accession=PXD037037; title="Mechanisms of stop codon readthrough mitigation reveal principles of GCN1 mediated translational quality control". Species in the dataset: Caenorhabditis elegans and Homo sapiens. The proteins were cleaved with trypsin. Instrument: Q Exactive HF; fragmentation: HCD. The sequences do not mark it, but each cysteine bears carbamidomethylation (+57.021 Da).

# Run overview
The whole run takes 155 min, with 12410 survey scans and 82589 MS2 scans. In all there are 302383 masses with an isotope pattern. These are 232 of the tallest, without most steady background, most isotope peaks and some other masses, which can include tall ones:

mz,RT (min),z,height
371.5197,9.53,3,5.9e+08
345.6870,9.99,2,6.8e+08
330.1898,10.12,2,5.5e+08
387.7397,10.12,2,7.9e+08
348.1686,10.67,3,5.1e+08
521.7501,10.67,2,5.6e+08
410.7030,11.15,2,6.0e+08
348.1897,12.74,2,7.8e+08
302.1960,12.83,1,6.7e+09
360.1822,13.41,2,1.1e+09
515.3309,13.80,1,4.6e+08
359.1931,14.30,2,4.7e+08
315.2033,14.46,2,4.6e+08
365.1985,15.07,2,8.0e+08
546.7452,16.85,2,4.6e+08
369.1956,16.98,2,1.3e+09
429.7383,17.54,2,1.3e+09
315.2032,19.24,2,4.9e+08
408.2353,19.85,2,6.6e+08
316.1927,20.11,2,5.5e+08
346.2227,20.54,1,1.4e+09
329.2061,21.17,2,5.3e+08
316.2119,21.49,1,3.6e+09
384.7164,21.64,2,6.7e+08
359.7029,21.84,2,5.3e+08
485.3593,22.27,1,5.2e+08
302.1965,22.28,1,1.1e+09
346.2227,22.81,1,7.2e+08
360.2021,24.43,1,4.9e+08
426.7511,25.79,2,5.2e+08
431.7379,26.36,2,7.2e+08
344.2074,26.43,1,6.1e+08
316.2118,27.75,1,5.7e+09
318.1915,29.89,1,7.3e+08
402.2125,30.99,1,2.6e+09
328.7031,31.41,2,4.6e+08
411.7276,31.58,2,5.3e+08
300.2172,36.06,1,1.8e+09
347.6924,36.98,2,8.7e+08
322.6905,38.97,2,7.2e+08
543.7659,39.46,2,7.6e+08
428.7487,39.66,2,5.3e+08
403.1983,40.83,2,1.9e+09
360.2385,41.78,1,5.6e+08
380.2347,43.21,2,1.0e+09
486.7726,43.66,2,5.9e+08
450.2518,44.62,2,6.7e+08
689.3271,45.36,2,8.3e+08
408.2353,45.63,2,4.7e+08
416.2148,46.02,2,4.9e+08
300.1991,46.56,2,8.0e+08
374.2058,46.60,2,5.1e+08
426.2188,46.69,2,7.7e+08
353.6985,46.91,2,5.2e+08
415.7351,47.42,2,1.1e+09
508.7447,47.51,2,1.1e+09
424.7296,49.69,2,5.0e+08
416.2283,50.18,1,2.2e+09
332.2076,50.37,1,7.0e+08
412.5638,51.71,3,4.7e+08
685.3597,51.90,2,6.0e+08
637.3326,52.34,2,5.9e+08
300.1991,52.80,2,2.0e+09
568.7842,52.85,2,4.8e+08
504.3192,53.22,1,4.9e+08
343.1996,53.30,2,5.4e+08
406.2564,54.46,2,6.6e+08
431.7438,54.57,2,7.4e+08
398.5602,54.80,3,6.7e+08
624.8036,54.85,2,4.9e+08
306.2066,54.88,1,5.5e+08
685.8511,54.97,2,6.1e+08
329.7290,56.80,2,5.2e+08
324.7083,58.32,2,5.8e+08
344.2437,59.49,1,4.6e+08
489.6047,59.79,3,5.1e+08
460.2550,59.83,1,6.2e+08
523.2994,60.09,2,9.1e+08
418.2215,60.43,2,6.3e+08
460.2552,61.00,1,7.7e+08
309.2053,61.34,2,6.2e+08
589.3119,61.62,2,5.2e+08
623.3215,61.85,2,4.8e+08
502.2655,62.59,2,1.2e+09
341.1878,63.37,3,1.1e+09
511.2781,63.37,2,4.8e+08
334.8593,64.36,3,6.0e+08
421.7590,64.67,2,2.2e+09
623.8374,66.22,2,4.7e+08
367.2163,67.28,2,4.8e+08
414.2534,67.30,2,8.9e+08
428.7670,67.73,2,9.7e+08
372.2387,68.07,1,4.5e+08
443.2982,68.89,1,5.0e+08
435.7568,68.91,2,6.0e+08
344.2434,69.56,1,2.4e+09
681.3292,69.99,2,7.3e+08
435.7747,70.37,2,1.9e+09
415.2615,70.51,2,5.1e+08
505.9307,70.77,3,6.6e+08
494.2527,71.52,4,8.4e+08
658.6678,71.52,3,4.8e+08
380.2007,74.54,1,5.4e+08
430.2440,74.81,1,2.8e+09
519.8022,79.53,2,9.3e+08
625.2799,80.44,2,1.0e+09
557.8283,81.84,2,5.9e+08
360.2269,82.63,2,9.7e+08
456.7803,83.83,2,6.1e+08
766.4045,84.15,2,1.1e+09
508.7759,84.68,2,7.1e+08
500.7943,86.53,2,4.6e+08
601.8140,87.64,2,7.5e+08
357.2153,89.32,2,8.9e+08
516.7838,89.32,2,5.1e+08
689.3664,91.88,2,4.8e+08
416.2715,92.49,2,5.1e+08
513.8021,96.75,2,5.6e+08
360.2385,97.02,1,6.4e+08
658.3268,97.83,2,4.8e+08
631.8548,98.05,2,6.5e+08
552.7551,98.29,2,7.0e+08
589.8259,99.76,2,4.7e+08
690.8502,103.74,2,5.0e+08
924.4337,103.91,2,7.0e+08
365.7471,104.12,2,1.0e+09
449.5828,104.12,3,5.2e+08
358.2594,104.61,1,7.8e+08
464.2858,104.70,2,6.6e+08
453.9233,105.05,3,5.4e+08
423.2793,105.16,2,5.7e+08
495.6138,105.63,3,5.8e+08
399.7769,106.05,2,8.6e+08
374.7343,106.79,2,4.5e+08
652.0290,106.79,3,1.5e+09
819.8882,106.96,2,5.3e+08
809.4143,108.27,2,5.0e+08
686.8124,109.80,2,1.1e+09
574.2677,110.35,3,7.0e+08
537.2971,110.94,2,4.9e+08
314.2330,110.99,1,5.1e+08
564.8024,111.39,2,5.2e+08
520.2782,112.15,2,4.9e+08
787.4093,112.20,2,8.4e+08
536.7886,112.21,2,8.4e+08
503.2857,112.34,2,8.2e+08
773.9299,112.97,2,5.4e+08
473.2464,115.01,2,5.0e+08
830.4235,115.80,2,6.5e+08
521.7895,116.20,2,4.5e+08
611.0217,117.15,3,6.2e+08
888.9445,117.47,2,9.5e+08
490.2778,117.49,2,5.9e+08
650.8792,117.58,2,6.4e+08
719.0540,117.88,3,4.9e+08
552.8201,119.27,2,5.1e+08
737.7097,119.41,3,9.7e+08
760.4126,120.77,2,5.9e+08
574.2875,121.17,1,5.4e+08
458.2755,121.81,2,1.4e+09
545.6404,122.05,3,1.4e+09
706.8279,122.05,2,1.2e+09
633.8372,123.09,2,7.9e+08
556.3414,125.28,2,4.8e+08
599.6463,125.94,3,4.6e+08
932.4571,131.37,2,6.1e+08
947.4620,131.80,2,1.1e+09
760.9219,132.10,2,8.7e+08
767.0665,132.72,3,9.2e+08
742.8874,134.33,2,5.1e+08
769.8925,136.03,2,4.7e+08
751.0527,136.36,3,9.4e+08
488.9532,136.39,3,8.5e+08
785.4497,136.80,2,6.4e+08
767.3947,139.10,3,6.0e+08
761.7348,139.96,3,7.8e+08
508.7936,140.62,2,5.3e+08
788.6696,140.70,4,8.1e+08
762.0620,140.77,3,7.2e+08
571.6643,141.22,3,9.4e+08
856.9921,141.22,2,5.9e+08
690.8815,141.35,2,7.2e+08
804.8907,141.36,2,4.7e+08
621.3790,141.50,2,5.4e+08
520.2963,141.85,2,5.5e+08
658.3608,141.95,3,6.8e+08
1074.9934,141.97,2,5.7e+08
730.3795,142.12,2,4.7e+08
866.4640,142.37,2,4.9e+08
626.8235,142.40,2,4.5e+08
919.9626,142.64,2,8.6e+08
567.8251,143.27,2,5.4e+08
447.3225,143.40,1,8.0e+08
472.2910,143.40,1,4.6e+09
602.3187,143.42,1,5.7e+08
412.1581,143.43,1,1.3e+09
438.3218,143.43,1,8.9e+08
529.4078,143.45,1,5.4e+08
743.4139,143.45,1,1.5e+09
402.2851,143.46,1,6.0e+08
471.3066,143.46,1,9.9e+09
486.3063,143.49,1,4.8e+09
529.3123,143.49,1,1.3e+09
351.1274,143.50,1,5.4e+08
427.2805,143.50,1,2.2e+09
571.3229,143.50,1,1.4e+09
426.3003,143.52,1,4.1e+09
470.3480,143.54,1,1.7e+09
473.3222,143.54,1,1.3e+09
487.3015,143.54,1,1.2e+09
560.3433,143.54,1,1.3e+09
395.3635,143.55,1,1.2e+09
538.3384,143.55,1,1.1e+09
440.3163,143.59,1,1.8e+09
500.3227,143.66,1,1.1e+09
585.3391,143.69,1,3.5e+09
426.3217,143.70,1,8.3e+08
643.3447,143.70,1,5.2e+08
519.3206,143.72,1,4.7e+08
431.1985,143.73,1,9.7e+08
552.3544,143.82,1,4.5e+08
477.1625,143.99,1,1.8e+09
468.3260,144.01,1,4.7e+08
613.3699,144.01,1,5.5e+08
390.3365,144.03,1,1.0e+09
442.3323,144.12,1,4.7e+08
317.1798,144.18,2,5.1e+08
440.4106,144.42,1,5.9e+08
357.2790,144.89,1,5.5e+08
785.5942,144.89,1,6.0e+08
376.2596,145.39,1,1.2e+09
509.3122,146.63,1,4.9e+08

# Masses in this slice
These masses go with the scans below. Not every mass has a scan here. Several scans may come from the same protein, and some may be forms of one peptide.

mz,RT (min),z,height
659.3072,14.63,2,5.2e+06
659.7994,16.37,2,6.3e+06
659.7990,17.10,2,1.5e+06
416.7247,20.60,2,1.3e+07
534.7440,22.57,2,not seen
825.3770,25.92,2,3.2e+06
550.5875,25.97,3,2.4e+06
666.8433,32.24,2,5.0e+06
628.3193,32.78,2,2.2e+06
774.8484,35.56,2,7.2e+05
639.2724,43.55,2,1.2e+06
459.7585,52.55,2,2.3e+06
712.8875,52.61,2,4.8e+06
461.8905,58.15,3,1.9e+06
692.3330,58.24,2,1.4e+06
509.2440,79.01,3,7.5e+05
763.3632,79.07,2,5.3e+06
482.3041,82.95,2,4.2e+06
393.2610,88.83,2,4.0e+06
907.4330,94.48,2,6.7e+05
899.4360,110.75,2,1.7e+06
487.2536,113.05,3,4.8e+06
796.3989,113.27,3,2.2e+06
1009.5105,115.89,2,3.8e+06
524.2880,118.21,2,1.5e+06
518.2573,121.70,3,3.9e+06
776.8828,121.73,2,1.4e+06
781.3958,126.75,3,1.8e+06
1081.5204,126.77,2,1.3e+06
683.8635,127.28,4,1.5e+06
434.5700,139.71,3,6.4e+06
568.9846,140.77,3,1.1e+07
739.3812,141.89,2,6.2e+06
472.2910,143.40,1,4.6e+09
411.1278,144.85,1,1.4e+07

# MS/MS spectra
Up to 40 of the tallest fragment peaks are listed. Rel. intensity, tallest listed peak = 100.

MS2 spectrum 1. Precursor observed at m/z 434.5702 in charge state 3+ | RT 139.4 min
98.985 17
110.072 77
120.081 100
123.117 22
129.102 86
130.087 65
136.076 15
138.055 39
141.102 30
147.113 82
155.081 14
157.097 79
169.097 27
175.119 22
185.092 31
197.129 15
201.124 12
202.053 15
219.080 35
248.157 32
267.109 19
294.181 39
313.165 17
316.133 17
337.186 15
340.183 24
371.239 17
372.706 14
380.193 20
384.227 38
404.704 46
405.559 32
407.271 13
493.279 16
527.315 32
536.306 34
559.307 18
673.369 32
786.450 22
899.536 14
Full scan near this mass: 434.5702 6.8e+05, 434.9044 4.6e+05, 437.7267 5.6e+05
Peak annotations: 147.113: y1, 294.181: y2, 536.306: y4, 673.369: y5, 337.186: y5^2, 786.450: y6, 899.536: y7, 559.307: y9^2, 405.559: y10^3, 185.092: b2, 129.102: y1-H2O, 130.087: y1-NH3, 157.097: a2, 141.102: int. PA-CO, 169.097: int. PA, 219.080: int. AM(ox), 267.109: int. HE, 316.133: int. PAM(ox), 380.193: int. LHE, 493.279: int. LLHE, 110.072: immonium H, 120.081: immonium F
Interpretation: SPAM(ox)LLHELFK
Probability: 99%

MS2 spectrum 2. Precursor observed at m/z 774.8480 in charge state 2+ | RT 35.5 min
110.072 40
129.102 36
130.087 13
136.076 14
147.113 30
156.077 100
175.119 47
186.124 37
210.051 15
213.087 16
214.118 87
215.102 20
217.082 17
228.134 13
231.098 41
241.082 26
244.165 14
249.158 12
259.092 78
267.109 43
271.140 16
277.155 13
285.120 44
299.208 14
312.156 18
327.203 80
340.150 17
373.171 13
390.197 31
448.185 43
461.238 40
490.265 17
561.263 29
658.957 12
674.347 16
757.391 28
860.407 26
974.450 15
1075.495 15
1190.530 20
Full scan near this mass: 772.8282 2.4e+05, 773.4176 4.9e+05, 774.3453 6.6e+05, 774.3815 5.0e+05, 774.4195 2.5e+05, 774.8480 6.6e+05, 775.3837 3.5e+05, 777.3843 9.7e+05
Peak annotations: 147.113: y1, 390.197: y3, 461.238: y4, 674.347: y6, 860.407: y8, 974.450: y9, 1075.495: y10, 1190.530: y11, 259.092: b2, 129.102: y1-H2O, 130.087: y1-NH3, 373.171: y3-NH3, 241.082: b2-H2O, 340.150: b3-H2O, 231.098: a2
Interpretation: EEVDTNGENVANEK at M+1
Probability: 99%

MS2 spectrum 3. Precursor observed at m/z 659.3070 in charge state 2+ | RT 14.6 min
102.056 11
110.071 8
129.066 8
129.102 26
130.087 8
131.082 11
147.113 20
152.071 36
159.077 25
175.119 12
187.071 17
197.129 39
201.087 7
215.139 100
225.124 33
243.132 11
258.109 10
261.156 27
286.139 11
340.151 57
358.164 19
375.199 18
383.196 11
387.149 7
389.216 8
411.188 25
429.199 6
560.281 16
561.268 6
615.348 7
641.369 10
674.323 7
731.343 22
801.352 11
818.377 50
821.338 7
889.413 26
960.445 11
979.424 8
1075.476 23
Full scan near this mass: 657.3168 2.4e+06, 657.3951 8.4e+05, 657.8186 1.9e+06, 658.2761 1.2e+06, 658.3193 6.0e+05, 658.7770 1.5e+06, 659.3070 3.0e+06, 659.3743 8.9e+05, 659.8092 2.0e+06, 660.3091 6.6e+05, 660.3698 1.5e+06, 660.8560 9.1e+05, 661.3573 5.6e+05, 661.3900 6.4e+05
Peak annotations: 147.113: y1, 261.156: y2, 375.199: y3, 560.281: y5, 674.323: y6, 731.343: y7, 818.377: y8, 889.413: y9, 960.445: y10, 1075.476: y11, 243.132: b2, 358.164: b3, 429.199: b4, 129.102: y1-H2O, 130.087: y1-NH3, 801.352: y8-NH3, 225.124: b2-H2O, 340.151: b3-H2O, 411.188: b4-H2O, 102.056: a1, 215.139: a2, 131.082: int. AS-CO, 159.077: int. AS, 187.071: int. DA, 258.109: int. DAA
Interpretation: EIDAASGNGQNNK
Probability: 99%

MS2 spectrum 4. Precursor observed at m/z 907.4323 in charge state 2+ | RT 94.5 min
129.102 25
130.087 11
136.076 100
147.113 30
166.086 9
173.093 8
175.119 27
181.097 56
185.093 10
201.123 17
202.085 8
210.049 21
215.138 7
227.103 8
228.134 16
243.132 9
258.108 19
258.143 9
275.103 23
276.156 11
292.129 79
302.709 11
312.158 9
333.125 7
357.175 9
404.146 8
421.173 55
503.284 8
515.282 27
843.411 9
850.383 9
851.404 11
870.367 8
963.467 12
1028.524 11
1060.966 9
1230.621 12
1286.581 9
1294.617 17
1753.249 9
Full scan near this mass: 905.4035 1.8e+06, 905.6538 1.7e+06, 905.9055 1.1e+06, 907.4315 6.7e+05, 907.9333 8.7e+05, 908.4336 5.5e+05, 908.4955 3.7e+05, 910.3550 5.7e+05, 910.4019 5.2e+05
Peak annotations: 147.113: y1, 276.156: y2, 503.284: y4, 1294.617: y11, 292.129: b2, 421.173: b3, 129.102: y1-H2O, 130.087: y1-NH3, 258.143: y2-H2O, 1028.524: y9-CH4SO, 1230.621: y11-CH4SO, 275.103: b2-NH3, 404.146: b3-NH3, 201.123: int. VT, 215.138: int. EI-CO, 228.134: int. NI, 243.132: int. EI, 258.108: int. QE, 333.125: int. M(ox)AN, 357.175: int. QEV, 136.076: immonium Y
Interpretation: YQEVTTEIEM(ox)ANIEK
Probability: 99%

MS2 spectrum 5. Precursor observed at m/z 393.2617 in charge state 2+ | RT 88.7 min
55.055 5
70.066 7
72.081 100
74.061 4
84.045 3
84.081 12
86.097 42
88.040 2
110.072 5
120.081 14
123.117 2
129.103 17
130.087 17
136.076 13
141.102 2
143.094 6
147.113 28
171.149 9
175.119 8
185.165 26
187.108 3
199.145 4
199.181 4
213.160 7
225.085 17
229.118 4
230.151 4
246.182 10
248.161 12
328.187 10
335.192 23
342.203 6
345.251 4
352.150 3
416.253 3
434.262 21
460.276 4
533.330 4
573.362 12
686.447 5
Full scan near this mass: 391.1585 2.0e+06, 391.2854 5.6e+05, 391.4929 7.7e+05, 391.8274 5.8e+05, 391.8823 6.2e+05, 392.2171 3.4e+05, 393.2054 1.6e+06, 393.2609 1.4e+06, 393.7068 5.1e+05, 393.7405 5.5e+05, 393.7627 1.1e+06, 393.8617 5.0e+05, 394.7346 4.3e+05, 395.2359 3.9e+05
Peak annotations: 147.113: y1, 246.182: y2, 345.251: y3, 460.276: y4, 573.362: y5, 686.447: y6, 213.160: b2, 129.103: y1-H2O, 130.087: y1-NH3, 185.165: a2, 171.149: int. VV-CO, 199.145: int. VV, 229.118: int. LD, 328.187: int. LDV, 342.203: int. LLD, 72.081: immonium V, 84.081: immonium K-NH3, 86.097: immonium L/I, 88.040: immonium D
Interpretation: VLLDVVK
Probability: 95%

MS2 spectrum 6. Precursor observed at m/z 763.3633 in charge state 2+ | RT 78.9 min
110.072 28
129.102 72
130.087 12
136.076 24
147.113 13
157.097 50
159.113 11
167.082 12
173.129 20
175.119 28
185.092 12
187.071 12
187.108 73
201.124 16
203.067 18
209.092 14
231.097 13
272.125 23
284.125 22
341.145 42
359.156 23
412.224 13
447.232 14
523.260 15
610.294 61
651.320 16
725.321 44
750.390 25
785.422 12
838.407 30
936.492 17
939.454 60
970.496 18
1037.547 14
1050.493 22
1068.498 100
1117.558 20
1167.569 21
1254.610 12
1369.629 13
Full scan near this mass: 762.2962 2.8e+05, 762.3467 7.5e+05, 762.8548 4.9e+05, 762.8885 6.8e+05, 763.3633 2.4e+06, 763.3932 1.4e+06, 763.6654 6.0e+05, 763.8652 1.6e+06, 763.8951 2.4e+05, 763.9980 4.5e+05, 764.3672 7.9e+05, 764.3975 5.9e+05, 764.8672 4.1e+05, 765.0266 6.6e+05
Peak annotations: 175.119: y1, 447.232: y4, 610.294: y5, 725.321: y6, 838.407: y7, 939.454: y8, 1068.498: y9, 1167.569: y10, 1369.629: y12, 157.097: b2, 272.125: b3, 359.156: b4, 1050.493: y9-H2O, 341.145: b4-H2O, 129.102: a2, 159.113: int. SV-CO, 187.108: int. SV, 203.067: int. DS, 231.097: int. ET, 136.076: immonium Y
Interpretation: GVDSVETLDYNTGR
Probability: 99%

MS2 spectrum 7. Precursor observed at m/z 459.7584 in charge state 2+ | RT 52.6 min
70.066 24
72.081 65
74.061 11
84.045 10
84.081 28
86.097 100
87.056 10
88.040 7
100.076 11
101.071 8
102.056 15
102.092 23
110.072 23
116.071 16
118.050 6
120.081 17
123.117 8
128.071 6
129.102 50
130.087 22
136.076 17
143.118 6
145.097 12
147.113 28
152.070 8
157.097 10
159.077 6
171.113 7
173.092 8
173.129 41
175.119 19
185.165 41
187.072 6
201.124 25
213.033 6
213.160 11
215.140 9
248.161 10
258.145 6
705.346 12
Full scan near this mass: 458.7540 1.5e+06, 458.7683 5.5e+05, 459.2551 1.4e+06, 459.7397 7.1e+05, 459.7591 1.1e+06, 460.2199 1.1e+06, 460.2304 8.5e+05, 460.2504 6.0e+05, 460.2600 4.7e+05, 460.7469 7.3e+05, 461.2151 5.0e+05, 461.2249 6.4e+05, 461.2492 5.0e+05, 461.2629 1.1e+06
Peak annotations: 147.113: y1, 157.097: b2, 258.145: b3, 130.087: y1-NH3, 201.124: y2-NH3, 129.102: a2, 72.081: immonium V, 74.061: immonium T, 84.081: immonium K-NH3
Interpretation: GVTAAMAVAK
Probability: 90%

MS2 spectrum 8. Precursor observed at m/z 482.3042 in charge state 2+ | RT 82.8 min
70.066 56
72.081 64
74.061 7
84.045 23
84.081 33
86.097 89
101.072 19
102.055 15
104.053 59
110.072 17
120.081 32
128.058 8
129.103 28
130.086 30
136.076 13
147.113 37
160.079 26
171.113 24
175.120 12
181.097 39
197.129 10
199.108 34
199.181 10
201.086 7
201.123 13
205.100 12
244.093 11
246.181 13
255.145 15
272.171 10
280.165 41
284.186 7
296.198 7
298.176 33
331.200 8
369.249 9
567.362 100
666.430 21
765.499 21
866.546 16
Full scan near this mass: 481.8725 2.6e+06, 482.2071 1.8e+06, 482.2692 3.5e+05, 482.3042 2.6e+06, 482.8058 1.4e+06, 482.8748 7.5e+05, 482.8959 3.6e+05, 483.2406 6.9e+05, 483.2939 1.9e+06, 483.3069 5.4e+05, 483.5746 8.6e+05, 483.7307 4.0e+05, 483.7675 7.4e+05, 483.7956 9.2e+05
Peak annotations: 175.120: y1, 272.171: y2, 567.362: y5, 284.186: y5^2, 666.430: y6, 765.499: y7, 866.546: y8, 199.108: b2, 298.176: b3, 255.145: y2-NH3, 181.097: b2-H2O, 280.165: b3-H2O, 171.113: a2, 197.129: int. VP, 201.123: int. TV, 296.198: int. VVP, 70.066: immonium P, 72.081: immonium V, 74.061: immonium T
Interpretation: PTVVPVVPR
Probability: 99%

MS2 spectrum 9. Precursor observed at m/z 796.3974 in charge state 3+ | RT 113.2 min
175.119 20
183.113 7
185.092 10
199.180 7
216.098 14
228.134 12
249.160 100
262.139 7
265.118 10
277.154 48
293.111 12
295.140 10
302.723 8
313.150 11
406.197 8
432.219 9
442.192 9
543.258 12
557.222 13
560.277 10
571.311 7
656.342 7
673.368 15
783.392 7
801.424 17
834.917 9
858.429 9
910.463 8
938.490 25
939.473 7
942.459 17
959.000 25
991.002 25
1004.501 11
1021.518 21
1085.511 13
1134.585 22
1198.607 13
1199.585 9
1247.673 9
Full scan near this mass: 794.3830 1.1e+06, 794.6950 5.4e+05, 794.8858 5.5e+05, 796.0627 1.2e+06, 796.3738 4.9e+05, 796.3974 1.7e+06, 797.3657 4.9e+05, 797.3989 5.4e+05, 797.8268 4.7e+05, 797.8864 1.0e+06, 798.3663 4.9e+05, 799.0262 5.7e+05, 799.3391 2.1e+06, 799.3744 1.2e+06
Peak annotations: 175.119: y1, 432.219: y3, 560.277: y4, 673.368: y5, 801.424: y6, 938.490: y7, 1085.511: y8, 543.258: y8^2, 1198.607: y9, 656.342: y10^2, 834.917: y13^2, 942.459: y15^2, 991.002: y16^2, 277.154: b2, 406.197: b3, 1021.518: y8-CH4SO, 910.463: y15-CH4SO^2, 249.160: a2, 185.092: int. PS, 216.098: int. SQ, 265.118: int. YE-CO, 293.111: int. YE, 295.140: int. PSQ-H2O, 313.150: int. PSQ, 442.192: int. EPSQ, 557.222: int. PSQED
Interpretation: IYEPSQEDLLLM(ox)HQLQQER at M+1
Probability: 99%

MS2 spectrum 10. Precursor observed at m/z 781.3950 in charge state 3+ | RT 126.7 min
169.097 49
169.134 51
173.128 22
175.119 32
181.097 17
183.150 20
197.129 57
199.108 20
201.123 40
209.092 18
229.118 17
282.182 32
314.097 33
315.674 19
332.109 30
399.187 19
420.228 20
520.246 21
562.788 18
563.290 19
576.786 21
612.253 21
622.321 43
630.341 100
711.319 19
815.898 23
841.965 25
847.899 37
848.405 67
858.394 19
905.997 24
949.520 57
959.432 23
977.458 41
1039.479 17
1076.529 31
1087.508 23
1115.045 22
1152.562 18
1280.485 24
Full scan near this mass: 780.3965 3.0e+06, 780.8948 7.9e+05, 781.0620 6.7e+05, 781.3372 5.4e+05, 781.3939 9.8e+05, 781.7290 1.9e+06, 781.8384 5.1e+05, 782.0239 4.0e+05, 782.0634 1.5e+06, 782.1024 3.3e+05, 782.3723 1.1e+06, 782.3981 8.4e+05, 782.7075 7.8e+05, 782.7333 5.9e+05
Peak annotations: 175.119: y1, 630.341: y5, 315.674: y5^2, 848.405: y7, 977.458: y8, 1076.529: y9, 1039.479: b9, 520.246: b9^2, 1152.562: b10, 576.786: b10^2, 847.899: b15-NH3^2
Interpretation: LGPNENEREIIVESMPVQMR at M+1
Probability: 90%

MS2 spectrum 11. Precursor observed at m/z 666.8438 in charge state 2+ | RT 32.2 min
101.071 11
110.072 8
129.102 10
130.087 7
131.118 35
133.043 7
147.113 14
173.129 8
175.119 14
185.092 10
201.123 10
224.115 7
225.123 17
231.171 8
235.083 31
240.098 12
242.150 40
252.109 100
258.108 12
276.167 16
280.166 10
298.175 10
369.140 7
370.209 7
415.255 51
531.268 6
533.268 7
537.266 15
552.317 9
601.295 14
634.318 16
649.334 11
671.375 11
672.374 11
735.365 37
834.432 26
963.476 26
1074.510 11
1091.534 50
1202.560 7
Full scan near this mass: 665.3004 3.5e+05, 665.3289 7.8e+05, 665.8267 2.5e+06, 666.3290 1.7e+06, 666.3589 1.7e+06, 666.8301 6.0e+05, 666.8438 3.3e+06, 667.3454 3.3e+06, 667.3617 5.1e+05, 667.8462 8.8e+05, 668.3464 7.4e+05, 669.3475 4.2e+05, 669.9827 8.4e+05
Peak annotations: 175.119: y1, 276.167: y2, 533.268: y4, 634.318: y5, 735.365: y6, 834.432: y7, 963.476: y8, 1091.534: y9, 242.150: b2, 370.209: b3, 1074.510: y9-NH3, 537.266: y9-H2O^2, 1202.560: y10-NH3, 601.295: y10-H2O^2, 225.123: b2-NH3, 173.129: int. VT-CO, 201.123: int. VT, 240.098: int. QE-H2O, 258.108: int. QE, 101.071: immonium Q
Interpretation: LQQEVTTQETR
Probability: 99%

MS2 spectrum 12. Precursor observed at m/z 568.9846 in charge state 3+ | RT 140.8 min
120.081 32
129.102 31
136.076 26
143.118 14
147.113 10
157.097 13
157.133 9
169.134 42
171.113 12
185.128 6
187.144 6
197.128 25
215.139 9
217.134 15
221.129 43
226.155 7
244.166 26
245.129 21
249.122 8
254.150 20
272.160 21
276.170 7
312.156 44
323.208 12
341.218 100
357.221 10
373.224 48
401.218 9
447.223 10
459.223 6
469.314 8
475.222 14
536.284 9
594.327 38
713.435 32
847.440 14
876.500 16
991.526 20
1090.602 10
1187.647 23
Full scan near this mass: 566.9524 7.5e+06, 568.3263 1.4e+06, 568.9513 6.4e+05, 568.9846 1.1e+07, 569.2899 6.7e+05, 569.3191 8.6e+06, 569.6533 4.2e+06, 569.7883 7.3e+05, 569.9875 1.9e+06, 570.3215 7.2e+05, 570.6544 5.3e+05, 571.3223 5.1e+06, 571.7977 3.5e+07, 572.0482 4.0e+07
Peak annotations: 147.113: y1, 244.166: y2, 341.218: y3, 171.113: y3^2, 469.314: y4, 713.435: y6, 357.221: y6^2, 876.500: y7, 991.526: y8, 1090.602: y9, 1187.647: y10, 594.327: y10^2, 157.097: b2, 226.155: y2-H2O, 323.208: y3-H2O, 129.102: a2, 169.134: int. PV-CO, 187.144: int. IT-CO, 197.128: int. PV, 215.139: int. IT, 217.134: int. FP-CO, 221.129: int. TF-CO, 245.129: int. FP, 249.122: int. TF, 254.150: int. GIT-H2O, 272.160: int. GIT, 276.170: int. FK, 312.156: int. PVD, 373.224: int. PFK, 459.223: int. FPVD, 475.222: int. PVDY, 536.284: int. YPFK, 120.081: immonium F, 136.076: immonium Y
Interpretation: VGITFPVDYPFKPPK
Probability: 99%

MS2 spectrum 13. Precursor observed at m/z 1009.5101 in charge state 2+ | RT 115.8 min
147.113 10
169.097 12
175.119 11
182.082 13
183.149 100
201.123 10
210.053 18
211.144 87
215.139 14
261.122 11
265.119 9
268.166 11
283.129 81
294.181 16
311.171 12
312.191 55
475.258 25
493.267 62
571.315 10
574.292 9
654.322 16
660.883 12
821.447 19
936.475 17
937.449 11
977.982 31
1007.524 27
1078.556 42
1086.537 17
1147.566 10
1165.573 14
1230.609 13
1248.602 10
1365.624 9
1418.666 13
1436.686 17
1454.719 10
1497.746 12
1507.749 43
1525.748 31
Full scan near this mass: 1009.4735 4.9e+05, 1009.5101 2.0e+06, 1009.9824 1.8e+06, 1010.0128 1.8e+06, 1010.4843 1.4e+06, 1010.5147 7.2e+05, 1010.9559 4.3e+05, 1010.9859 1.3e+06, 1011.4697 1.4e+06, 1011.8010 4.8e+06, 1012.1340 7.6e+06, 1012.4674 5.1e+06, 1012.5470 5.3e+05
Peak annotations: 182.082: y1, 283.129: y2, 493.267: y4, 201.123: b2, 571.315: b5, 821.447: b7, 936.475: b8, 1007.524: b9, 1078.556: b10, 1165.573: b11, 1454.719: b14, 1525.748: b15, 265.119: y2-H2O, 475.258: y4-H2O, 311.171: b3-H2O, 1147.566: b11-H2O, 574.292: b11-H2O^2, 1436.686: b14-H2O, 1507.749: b15-H2O, 169.097: int. AP, 183.149: int. PI-CO, 211.144: int. PI, 215.139: int. IT, 294.181: int. PIT-H2O, 312.191: int. PIT
Interpretation: LSQIEIHDAASTTSAPITY
Probability: 99%

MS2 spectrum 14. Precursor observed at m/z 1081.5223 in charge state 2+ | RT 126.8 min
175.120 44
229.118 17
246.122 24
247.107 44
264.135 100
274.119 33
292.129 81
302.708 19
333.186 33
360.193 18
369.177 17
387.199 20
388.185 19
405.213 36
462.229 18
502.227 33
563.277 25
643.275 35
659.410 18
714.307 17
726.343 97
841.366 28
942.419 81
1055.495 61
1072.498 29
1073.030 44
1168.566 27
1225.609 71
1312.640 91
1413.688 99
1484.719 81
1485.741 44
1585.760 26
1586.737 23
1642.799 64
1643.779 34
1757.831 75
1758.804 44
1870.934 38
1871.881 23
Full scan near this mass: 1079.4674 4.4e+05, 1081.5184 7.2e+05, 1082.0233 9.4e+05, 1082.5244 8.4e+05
Peak annotations: 175.120: y1, 333.186: y3, 462.229: y4, 563.277: y5, 726.343: y6, 841.366: y7, 942.419: y8, 1055.495: y9, 1168.566: y10, 1225.609: y11, 1312.640: y12, 1413.688: y13, 1484.719: y14, 1585.760: y15, 1642.799: y16, 1757.831: y17, 1870.934: y18, 292.129: b2, 405.213: b3, 274.119: b2-H2O, 387.199: b3-H2O, 388.185: b3-NH3, 502.227: b4-H2O, 264.135: a2, 1072.498: parent-H2O^2, 229.118: int. ID
Interpretation: QYIDGTATSGLLTDYTESAR
Probability: 99%

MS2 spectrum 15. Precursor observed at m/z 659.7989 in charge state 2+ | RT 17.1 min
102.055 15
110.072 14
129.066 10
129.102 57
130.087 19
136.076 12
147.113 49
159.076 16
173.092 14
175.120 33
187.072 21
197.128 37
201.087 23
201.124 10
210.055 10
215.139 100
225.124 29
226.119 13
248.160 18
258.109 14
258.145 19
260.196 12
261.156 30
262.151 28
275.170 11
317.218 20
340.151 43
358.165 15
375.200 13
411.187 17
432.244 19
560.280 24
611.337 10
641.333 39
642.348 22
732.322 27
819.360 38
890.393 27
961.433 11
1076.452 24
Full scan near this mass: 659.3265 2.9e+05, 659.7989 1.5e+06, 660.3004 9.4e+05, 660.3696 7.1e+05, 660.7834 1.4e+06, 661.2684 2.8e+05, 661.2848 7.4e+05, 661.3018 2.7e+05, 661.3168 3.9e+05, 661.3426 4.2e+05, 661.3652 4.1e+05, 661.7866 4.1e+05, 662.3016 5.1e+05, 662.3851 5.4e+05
Compared with scan 3, this peptide measures about 0.98 Da heavier. Shared peaks include scan 3's b3, y1, y2, y3 and y5. Moved by the same mass: that scan's y7 to 732.322, y8 to 819.360, y9 to 890.393, y10 to 961.433, y11 to 1076.452.
Peak annotations: 147.113: y1, 261.156: y2, 375.200: y3, 560.280: y5, 732.322: y7, 819.360: y8, 890.393: y9, 961.433: y10, 1076.452: y11, 358.165: b3, 129.102: y1-H2O, 130.087: y1-NH3, 225.124: b2-H2O, 340.151: b3-H2O, 411.187: b4-H2O, 102.055: a1, 215.139: a2, 159.076: int. AS, 187.072: int. DA, 258.109: int. DAA
Interpretation: EIDAASGN(deam)GQNNK
Probability: 95%

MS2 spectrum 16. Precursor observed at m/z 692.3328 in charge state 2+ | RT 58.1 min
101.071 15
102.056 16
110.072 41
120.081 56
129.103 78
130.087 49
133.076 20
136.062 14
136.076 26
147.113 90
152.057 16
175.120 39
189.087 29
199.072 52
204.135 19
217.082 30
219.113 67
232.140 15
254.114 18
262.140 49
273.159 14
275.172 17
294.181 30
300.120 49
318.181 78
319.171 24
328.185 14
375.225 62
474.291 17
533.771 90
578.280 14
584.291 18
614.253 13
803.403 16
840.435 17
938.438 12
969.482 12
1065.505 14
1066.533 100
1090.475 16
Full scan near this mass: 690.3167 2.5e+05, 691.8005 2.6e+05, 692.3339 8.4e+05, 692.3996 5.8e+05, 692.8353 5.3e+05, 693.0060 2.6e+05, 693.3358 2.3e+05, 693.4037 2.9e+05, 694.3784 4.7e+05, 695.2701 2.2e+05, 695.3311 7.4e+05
Peak annotations: 147.113: y1, 294.181: y2, 840.435: y6, 969.482: y7, 1066.533: y8, 533.771: y8^2, 584.291: y9^2, 217.082: b2, 1090.475: b9, 129.103: y1-H2O, 130.087: y1-NH3, 199.072: b2-H2O, 300.120: b3-H2O, 189.087: a2, 102.056: immonium E, 120.081: immonium F
Interpretation: DTTPENREFFK
Probability: 98%

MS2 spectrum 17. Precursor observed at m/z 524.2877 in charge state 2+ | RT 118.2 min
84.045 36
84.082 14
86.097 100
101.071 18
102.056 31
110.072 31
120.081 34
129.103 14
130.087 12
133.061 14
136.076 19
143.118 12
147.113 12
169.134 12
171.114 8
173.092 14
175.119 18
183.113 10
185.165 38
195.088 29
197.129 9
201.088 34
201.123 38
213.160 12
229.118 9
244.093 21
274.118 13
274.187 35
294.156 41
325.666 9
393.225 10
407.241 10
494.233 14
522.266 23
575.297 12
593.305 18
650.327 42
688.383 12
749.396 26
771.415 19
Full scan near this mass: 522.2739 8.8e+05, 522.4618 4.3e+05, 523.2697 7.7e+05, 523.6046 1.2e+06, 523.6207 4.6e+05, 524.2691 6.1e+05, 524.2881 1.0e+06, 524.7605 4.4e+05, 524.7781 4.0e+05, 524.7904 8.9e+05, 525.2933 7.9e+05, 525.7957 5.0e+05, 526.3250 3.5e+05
Peak annotations: 175.119: y1, 274.187: y2, 575.297: y4, 688.383: y5, 213.160: b2, 771.415: y6-CH4SO, 185.165: a2, 86.097: immonium L/I
Interpretation: VIM(ox)IWDVR
Probability: 99%

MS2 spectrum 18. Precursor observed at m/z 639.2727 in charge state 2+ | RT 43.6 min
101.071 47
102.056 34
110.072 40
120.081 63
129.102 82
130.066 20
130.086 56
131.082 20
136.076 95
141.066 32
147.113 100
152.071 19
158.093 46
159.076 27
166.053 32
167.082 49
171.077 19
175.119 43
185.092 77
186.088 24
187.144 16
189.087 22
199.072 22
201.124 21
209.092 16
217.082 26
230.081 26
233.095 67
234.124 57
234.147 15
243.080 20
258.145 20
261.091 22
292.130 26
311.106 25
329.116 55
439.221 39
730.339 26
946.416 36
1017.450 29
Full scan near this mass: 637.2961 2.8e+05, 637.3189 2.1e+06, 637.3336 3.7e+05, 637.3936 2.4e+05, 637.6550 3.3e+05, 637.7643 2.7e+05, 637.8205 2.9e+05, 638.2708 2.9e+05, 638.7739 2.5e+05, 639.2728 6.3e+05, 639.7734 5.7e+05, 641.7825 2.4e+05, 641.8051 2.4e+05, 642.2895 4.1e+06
Peak annotations: 147.113: y1, 439.221: y3, 730.339: y5, 946.416: y7, 1017.450: y8, 261.091: b2, 129.102: y1-H2O, 130.086: y1-NH3, 258.145: y2-H2O, 243.080: b2-H2O, 102.056: a1, 233.095: a2, 101.071: immonium Q, 136.076: immonium Y
Interpretation: EMASEYQYEK
Probability: 99%

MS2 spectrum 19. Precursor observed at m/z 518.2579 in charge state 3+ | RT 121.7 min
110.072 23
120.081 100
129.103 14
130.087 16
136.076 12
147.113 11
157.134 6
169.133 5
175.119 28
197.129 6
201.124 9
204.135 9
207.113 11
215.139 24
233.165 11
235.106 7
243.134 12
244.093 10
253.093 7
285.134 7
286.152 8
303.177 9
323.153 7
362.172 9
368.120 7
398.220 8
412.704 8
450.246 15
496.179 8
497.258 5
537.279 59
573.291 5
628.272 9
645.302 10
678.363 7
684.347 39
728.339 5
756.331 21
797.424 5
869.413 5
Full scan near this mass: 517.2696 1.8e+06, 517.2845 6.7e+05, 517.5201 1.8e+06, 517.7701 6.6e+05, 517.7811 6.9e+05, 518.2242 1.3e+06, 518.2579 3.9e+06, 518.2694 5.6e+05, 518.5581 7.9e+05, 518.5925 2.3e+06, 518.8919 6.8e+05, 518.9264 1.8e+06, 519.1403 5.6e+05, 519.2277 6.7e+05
Peak annotations: 175.119: y1, 303.177: y2, 450.246: y3, 537.279: y4, 684.347: y5, 797.424: y6, 398.220: b3, 628.272: b5, 756.331: b6, 869.413: b7, 286.152: y2-NH3, 233.165: a2, 728.339: a6, 207.113: int. FS-CO, 235.106: int. FS, 244.093: int. DQ, 253.093: int. HD, 285.134: int. FH, 368.120: int. HDD, 496.179: int. HDDQ, 110.072: immonium H, 120.081: immonium F
Interpretation: LFHDDQLFSFQR
Probability: 99%

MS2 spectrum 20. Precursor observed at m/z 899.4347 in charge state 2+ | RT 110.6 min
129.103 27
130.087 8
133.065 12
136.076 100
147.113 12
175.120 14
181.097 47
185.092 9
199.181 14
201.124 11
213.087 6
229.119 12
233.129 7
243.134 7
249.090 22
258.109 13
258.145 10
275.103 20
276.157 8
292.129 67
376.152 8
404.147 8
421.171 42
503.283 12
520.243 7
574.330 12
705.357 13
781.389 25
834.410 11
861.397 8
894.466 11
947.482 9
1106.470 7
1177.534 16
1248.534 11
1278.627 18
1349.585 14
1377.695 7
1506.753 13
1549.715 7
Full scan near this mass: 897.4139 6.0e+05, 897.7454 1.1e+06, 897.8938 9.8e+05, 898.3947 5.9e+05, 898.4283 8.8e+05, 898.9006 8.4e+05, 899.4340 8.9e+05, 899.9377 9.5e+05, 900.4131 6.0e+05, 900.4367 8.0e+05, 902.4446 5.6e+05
Compared with scan 4, this peptide measures about 16.00 Da lighter. Shared peaks include scan 4's b2, b3, y1, y2 and y4. Moved by the same mass: that scan's y11 to 1278.627.
Peak annotations: 147.113: y1, 276.157: y2, 503.283: y4, 574.330: y5, 705.357: y6, 834.410: y7, 947.482: y8, 1278.627: y11, 1377.695: y12, 1506.753: y13, 292.129: b2, 421.171: b3, 520.243: b4, 129.103: y1-H2O, 130.087: y1-NH3, 258.145: y2-H2O, 275.103: b2-NH3, 404.147: b3-NH3, 201.124: int. VT, 229.119: int. EV, 243.134: int. EI, 258.109: int. QE, 136.076: immonium Y
Interpretation: YQEVTTEIEMANIEK
Probability: 99%

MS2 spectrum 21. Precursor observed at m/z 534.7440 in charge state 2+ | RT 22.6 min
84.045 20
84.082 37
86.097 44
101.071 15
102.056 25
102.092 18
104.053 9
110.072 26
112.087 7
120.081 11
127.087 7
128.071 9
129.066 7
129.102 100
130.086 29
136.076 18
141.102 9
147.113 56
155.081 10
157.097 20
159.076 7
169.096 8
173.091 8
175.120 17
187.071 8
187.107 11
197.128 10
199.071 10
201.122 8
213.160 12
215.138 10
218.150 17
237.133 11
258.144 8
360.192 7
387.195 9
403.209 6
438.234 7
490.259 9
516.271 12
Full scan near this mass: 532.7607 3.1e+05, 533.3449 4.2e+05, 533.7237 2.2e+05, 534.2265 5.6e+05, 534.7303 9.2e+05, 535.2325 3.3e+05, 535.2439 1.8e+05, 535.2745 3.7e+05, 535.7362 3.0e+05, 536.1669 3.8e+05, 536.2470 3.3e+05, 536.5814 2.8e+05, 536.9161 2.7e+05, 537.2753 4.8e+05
Peak annotations: 147.113: y1, 218.150: y2, 438.234: y4, 129.102: y1-H2O, 130.086: y1-NH3, 201.122: y2-NH3, 101.071: a1, 84.045: immonium E-H2O, 84.082: immonium K-NH3, 102.056: immonium E, 104.053: immonium M, 136.076: immonium Y
Interpretation: QNMEQGYAK
Probability: 70%

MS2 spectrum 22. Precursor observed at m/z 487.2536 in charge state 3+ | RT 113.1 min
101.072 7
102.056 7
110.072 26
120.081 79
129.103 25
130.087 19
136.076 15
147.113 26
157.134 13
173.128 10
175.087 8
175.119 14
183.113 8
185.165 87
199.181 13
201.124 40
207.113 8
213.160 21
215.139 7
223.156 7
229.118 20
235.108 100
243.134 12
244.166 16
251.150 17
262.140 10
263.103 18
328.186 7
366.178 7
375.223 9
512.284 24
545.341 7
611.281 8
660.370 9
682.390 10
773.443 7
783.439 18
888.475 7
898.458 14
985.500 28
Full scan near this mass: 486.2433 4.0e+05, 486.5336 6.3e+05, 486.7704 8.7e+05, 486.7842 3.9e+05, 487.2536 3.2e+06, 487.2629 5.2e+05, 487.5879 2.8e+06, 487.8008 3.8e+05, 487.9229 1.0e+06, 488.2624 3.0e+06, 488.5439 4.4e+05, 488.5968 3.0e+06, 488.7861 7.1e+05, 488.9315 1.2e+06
Peak annotations: 147.113: y1, 262.140: y2, 375.223: y3, 512.284: y4, 682.390: y6, 783.439: y7, 898.458: y8, 985.500: y9, 213.160: b2, 328.186: b3, 129.103: y1-H2O, 130.087: y1-NH3, 185.165: a2, 201.124: int. LD-CO, 207.113: int. FS-CO, 223.156: int. IH-CO, 229.118: int. LD, 235.108: int. FS, 251.150: int. IH, 263.103: int. DF, 366.178: int. HLD, 110.072: immonium H, 120.081: immonium F
Interpretation: VLDFSDTGIHLDK
Probability: 99%

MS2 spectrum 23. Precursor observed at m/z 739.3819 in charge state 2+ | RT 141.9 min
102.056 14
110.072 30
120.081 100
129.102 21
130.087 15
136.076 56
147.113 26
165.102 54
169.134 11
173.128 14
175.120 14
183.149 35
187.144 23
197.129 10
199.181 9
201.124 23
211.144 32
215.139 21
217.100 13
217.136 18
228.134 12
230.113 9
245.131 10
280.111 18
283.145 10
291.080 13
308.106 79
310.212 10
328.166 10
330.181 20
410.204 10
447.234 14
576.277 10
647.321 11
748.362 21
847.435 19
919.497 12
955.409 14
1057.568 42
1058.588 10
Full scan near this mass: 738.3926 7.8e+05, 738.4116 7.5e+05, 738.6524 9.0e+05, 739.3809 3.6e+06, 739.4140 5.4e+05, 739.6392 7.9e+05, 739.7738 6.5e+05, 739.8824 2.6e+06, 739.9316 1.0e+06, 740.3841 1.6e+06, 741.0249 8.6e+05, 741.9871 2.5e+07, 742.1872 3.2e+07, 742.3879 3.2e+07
Peak annotations: 147.113: y1, 447.234: y3, 576.277: y4, 647.321: y5, 748.362: y6, 847.435: y7, 1057.568: y9, 308.106: b2, 129.102: y1-H2O, 130.087: y1-NH3, 280.111: a2, 310.212: int. PIV, 102.056: immonium E, 120.081: immonium F
Interpretation: FCLPIVTAENWK
Probability: 99%

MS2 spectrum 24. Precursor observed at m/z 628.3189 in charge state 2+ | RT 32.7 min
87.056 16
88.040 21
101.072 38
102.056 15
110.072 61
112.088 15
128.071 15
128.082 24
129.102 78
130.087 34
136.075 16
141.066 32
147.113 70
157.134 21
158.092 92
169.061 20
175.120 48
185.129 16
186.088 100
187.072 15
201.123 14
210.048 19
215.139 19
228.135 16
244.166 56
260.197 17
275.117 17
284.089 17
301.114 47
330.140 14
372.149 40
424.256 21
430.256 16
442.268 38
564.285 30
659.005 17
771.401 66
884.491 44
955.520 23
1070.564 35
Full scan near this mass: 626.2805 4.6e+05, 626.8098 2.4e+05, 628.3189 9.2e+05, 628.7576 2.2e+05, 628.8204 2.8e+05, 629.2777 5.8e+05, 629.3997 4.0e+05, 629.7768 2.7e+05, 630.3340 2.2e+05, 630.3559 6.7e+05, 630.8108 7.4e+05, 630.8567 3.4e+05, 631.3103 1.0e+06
Peak annotations: 147.113: y1, 244.166: y2, 442.268: y4, 771.401: y7, 884.491: y8, 955.520: y9, 1070.564: y10, 186.088: b2, 301.114: b3, 372.149: b4, 129.102: y1-H2O, 130.087: y1-NH3, 424.256: y4-H2O, 169.061: b2-NH3, 284.089: b3-NH3, 87.056: a1, 158.092: a2, 157.134: int. AI-CO, 185.129: int. AI, 187.072: int. AD, 201.123: int. IS, 330.140: int. SNQ, 88.040: immonium D, 101.072: immonium Q
Interpretation: NADAISNQPTPK
Probability: 99%

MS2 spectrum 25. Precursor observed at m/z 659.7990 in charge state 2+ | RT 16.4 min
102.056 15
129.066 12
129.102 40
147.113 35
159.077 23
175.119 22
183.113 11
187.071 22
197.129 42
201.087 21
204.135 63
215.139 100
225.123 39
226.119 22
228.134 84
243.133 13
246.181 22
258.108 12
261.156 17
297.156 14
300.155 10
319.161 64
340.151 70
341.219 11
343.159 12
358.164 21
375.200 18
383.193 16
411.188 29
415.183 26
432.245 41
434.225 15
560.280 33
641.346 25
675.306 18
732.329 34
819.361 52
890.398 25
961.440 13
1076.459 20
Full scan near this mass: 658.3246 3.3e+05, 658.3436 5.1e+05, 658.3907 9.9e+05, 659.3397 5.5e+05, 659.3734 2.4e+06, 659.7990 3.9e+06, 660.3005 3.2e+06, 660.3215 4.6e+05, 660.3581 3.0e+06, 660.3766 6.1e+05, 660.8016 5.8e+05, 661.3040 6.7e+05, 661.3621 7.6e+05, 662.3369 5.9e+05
Same precursor as scan 15. Shared peaks include that scan's y2, y3, y5, y7, y8, y9, y10 and y11.
Peak annotations: 147.113: y1, 261.156: y2, 375.200: y3, 560.280: y5, 675.306: y6, 732.329: y7, 819.361: y8, 890.398: y9, 961.440: y10, 1076.459: y11, 243.133: b2, 358.164: b3, 129.102: y1-H2O, 225.123: b2-H2O, 340.151: b3-H2O, 411.188: b4-H2O, 102.056: a1, 215.139: a2, 159.077: int. AS, 187.071: int. DA, 258.108: int. DAA, 300.155: int. IDA
Interpretation: EIDAASGN(deam)GQNNK
Probability: 99%

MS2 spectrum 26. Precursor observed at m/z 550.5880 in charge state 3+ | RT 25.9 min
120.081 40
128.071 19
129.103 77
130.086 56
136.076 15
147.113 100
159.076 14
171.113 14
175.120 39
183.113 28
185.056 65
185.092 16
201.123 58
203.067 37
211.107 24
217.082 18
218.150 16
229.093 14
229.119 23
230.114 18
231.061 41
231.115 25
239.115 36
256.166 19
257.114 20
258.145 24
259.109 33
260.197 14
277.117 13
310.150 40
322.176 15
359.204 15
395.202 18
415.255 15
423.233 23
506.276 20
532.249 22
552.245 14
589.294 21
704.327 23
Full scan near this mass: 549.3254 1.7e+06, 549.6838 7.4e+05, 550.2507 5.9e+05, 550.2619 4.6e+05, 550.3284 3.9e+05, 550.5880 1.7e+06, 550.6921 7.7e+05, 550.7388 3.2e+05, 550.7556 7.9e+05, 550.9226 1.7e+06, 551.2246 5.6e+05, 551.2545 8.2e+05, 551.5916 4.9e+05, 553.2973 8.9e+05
Peak annotations: 175.120: y1, 552.245: y4, 239.115: b2, 310.150: b3, 423.233: b4, 359.204: y3-CH4SO, 589.294: y5-CH4SO, 506.276: b5-H2O
Interpretation: THAITQETDTETM(ox)R
Probability: 90%

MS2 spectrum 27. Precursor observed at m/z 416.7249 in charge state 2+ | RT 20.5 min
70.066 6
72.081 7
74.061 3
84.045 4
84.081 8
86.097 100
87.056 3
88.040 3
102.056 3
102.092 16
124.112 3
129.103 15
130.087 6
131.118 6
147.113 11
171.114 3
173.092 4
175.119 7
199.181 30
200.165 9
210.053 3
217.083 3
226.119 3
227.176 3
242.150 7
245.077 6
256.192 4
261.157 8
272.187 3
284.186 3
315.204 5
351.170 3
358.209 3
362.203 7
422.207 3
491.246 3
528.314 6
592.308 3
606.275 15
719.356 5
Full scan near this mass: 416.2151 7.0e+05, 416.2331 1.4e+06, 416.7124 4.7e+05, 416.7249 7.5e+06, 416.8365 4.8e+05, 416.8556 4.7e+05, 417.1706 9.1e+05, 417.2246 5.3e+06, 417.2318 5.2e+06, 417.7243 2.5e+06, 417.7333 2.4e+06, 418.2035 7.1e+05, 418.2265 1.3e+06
Peak annotations: 147.113: y1, 261.157: y2, 362.203: y3, 491.246: y4, 606.275: y5, 719.356: y6, 227.176: b2, 129.103: y1-H2O, 130.087: y1-NH3, 199.181: a2, 217.083: int. DE-CO, 245.077: int. DE, 74.061: immonium T, 84.045: immonium E-H2O, 84.081: immonium K-NH3, 86.097: immonium L/I, 87.056: immonium N, 88.040: immonium D, 102.056: immonium E
Interpretation: LIDETNK
Probability: 99%

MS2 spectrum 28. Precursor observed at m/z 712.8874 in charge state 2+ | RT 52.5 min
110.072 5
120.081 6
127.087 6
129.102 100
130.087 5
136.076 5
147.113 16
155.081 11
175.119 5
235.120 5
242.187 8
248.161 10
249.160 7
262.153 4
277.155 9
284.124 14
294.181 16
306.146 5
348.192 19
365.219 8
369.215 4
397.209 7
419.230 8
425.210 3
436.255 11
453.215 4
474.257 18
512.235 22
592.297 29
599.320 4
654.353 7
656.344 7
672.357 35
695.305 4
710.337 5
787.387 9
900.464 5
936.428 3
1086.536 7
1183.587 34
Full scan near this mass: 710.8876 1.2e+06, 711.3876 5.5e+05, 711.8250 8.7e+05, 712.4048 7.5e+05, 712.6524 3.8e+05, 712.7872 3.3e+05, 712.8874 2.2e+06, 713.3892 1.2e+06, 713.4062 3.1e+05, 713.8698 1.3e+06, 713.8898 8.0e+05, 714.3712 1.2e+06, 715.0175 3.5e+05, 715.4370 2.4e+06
Peak annotations: 147.113: y1, 248.161: y2, 474.257: y4, 672.357: y6, 787.387: y7, 900.464: y8, 1086.536: y10, 1183.587: y11, 592.297: y11^2, 656.344: y12^2, 242.187: b2, 129.102: y1-H2O, 130.087: y1-NH3, 654.353: y6-H2O, 284.124: int. PGE, 397.209: int. PGEI, 512.235: int. PGEID
Interpretation: LKPGEIDPTPETK
Probability: 99%

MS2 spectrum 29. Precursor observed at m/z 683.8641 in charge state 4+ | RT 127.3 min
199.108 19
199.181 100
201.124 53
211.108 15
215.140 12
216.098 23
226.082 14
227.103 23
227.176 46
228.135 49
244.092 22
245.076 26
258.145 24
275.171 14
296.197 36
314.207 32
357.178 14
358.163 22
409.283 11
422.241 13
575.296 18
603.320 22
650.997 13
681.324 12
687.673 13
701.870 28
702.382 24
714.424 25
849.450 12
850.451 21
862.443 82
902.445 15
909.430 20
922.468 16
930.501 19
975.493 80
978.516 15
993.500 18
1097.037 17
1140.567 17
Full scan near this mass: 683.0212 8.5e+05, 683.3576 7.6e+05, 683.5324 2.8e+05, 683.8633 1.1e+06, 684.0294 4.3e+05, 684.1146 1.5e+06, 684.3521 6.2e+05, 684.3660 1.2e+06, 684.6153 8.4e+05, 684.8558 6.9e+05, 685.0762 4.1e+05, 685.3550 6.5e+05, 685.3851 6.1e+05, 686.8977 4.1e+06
Peak annotations: 275.171: y2, 422.241: y3, 701.870: y12^2, 862.443: y15^2, 575.296: y15^3, 975.493: y17^2, 1097.037: y19^2, 227.176: b2, 314.207: b3, 258.145: y2-NH3, 296.197: b3-H2O, 409.283: b4-H2O, 199.181: a2, 199.108: int. EP-CO, 201.124: int. LS, 216.098: int. NE-CO, 226.082: int. NE-H2O, 227.103: int. EP, 228.135: int. IN, 244.092: int. NE, 357.178: int. INE
Interpretation: LLSLINEPEPSHPIRADVAEEFQK
Probability: 90%

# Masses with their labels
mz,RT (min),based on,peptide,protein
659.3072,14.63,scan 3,EIDAASGNGQNNK,adr-1
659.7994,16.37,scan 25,EIDAASGN(deam)GQNNK,adr-1
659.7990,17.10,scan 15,EIDAASGN(deam)GQNNK,adr-1
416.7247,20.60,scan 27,LIDETNK,ifa-1
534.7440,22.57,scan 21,QNMEQGYAK (uncertain),"ifa-1, if the peptide is right"
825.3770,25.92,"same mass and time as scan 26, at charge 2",THAITQETDTETM(ox)R,ifa-1
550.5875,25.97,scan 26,THAITQETDTETM(ox)R,ifa-1
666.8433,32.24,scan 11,LQQEVTTQETR,cdc-5l
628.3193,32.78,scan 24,NADAISNQPTPK,a variant or close relative of adr-1
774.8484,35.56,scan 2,EEVDTNGENVANEK at M+1,adr-1
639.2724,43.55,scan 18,EMASEYQYEK,adr-1
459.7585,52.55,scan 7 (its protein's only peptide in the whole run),GVTAAMAVAK,TPM domain-containing protein (A5Z2T9) (rests on one peptide)
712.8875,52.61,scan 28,LKPGEIDPTPETK,cdc-5l
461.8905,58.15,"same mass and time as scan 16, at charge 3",DTTPENREFFK,ifa-1
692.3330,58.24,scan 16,DTTPENREFFK,ifa-1
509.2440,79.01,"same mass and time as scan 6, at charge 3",GVDSVETLDYNTGR,adr-1
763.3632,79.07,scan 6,GVDSVETLDYNTGR,adr-1
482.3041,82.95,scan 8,PTVVPVVPR,acs-13
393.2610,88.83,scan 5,VLLDVVK,crml-1
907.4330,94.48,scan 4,YQEVTTEIEM(ox)ANIEK,cdc-5l
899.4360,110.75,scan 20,YQEVTTEIEMANIEK,cdc-5l
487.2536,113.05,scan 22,VLDFSDTGIHLDK,crml-1
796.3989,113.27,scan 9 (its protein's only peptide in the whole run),IYEPSQEDLLLM(ox)HQLQQER at M+1,tmem-39 (rests on one peptide)
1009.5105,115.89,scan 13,LSQIEIHDAASTTSAPITY,cdc-5l
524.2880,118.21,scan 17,VIM(ox)IWDVR,wdfy-2
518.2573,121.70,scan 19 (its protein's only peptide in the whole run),LFHDDQLFSFQR,chaf-2 (rests on one peptide)
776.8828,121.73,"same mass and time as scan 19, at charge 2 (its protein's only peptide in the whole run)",LFHDDQLFSFQR,chaf-2 (rests on one peptide)
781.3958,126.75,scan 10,LGPNENEREIIVESMPVQMR at M+1,adr-1
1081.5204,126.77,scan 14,QYIDGTATSGLLTDYTESAR,cdc-5l
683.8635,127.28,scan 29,LLSLINEPEPSHPIRADVAEEFQK,ubc-18
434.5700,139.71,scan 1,SPAM(ox)LLHELFK,adr-1
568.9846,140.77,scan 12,VGITFPVDYPFKPPK,ubc-18
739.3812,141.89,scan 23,FCLPIVTAENWK,ubc-18
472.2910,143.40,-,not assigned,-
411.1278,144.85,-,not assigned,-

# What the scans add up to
- Scans 1, 2, 3, 6, 10, 15, 18, 24 and 25: 7 peptides of A-to-I RNA editing regulator adr-1 (adr-1, Q9U3D6) or of its close relatives.
- Scans 4, 11, 13, 14, 20 and 28: 5 peptides of Cell division cycle 5-like protein (cdc-5l, G5EFC4). These scans cover residues 124-136, 317-336, 674-688, 709-719 and 737-755 of its 755 residues.
- Scans 5 and 22: 2 peptides of CARMIL pleckstrin homology domain-containing protein (crml-1, Q21301). These scans cover residues 376-388 and 539-545 of its 1056 residues.
- Scans 12, 23 and 29: 3 peptides of Ubiquitin-conjugating enzyme E2 ubc-18 (ubc-18, Q21633). These scans cover residues 53-67, 85-96 and 108-131 of its 153 residues.
- Scans 16, 26 and 27: 3 peptides of Intermediate filament protein ifa-1 (ifa-1, P90901). These scans cover residues 129-135, 263-273 and 434-447 of its 575 residues. Scan 21 may belong here too.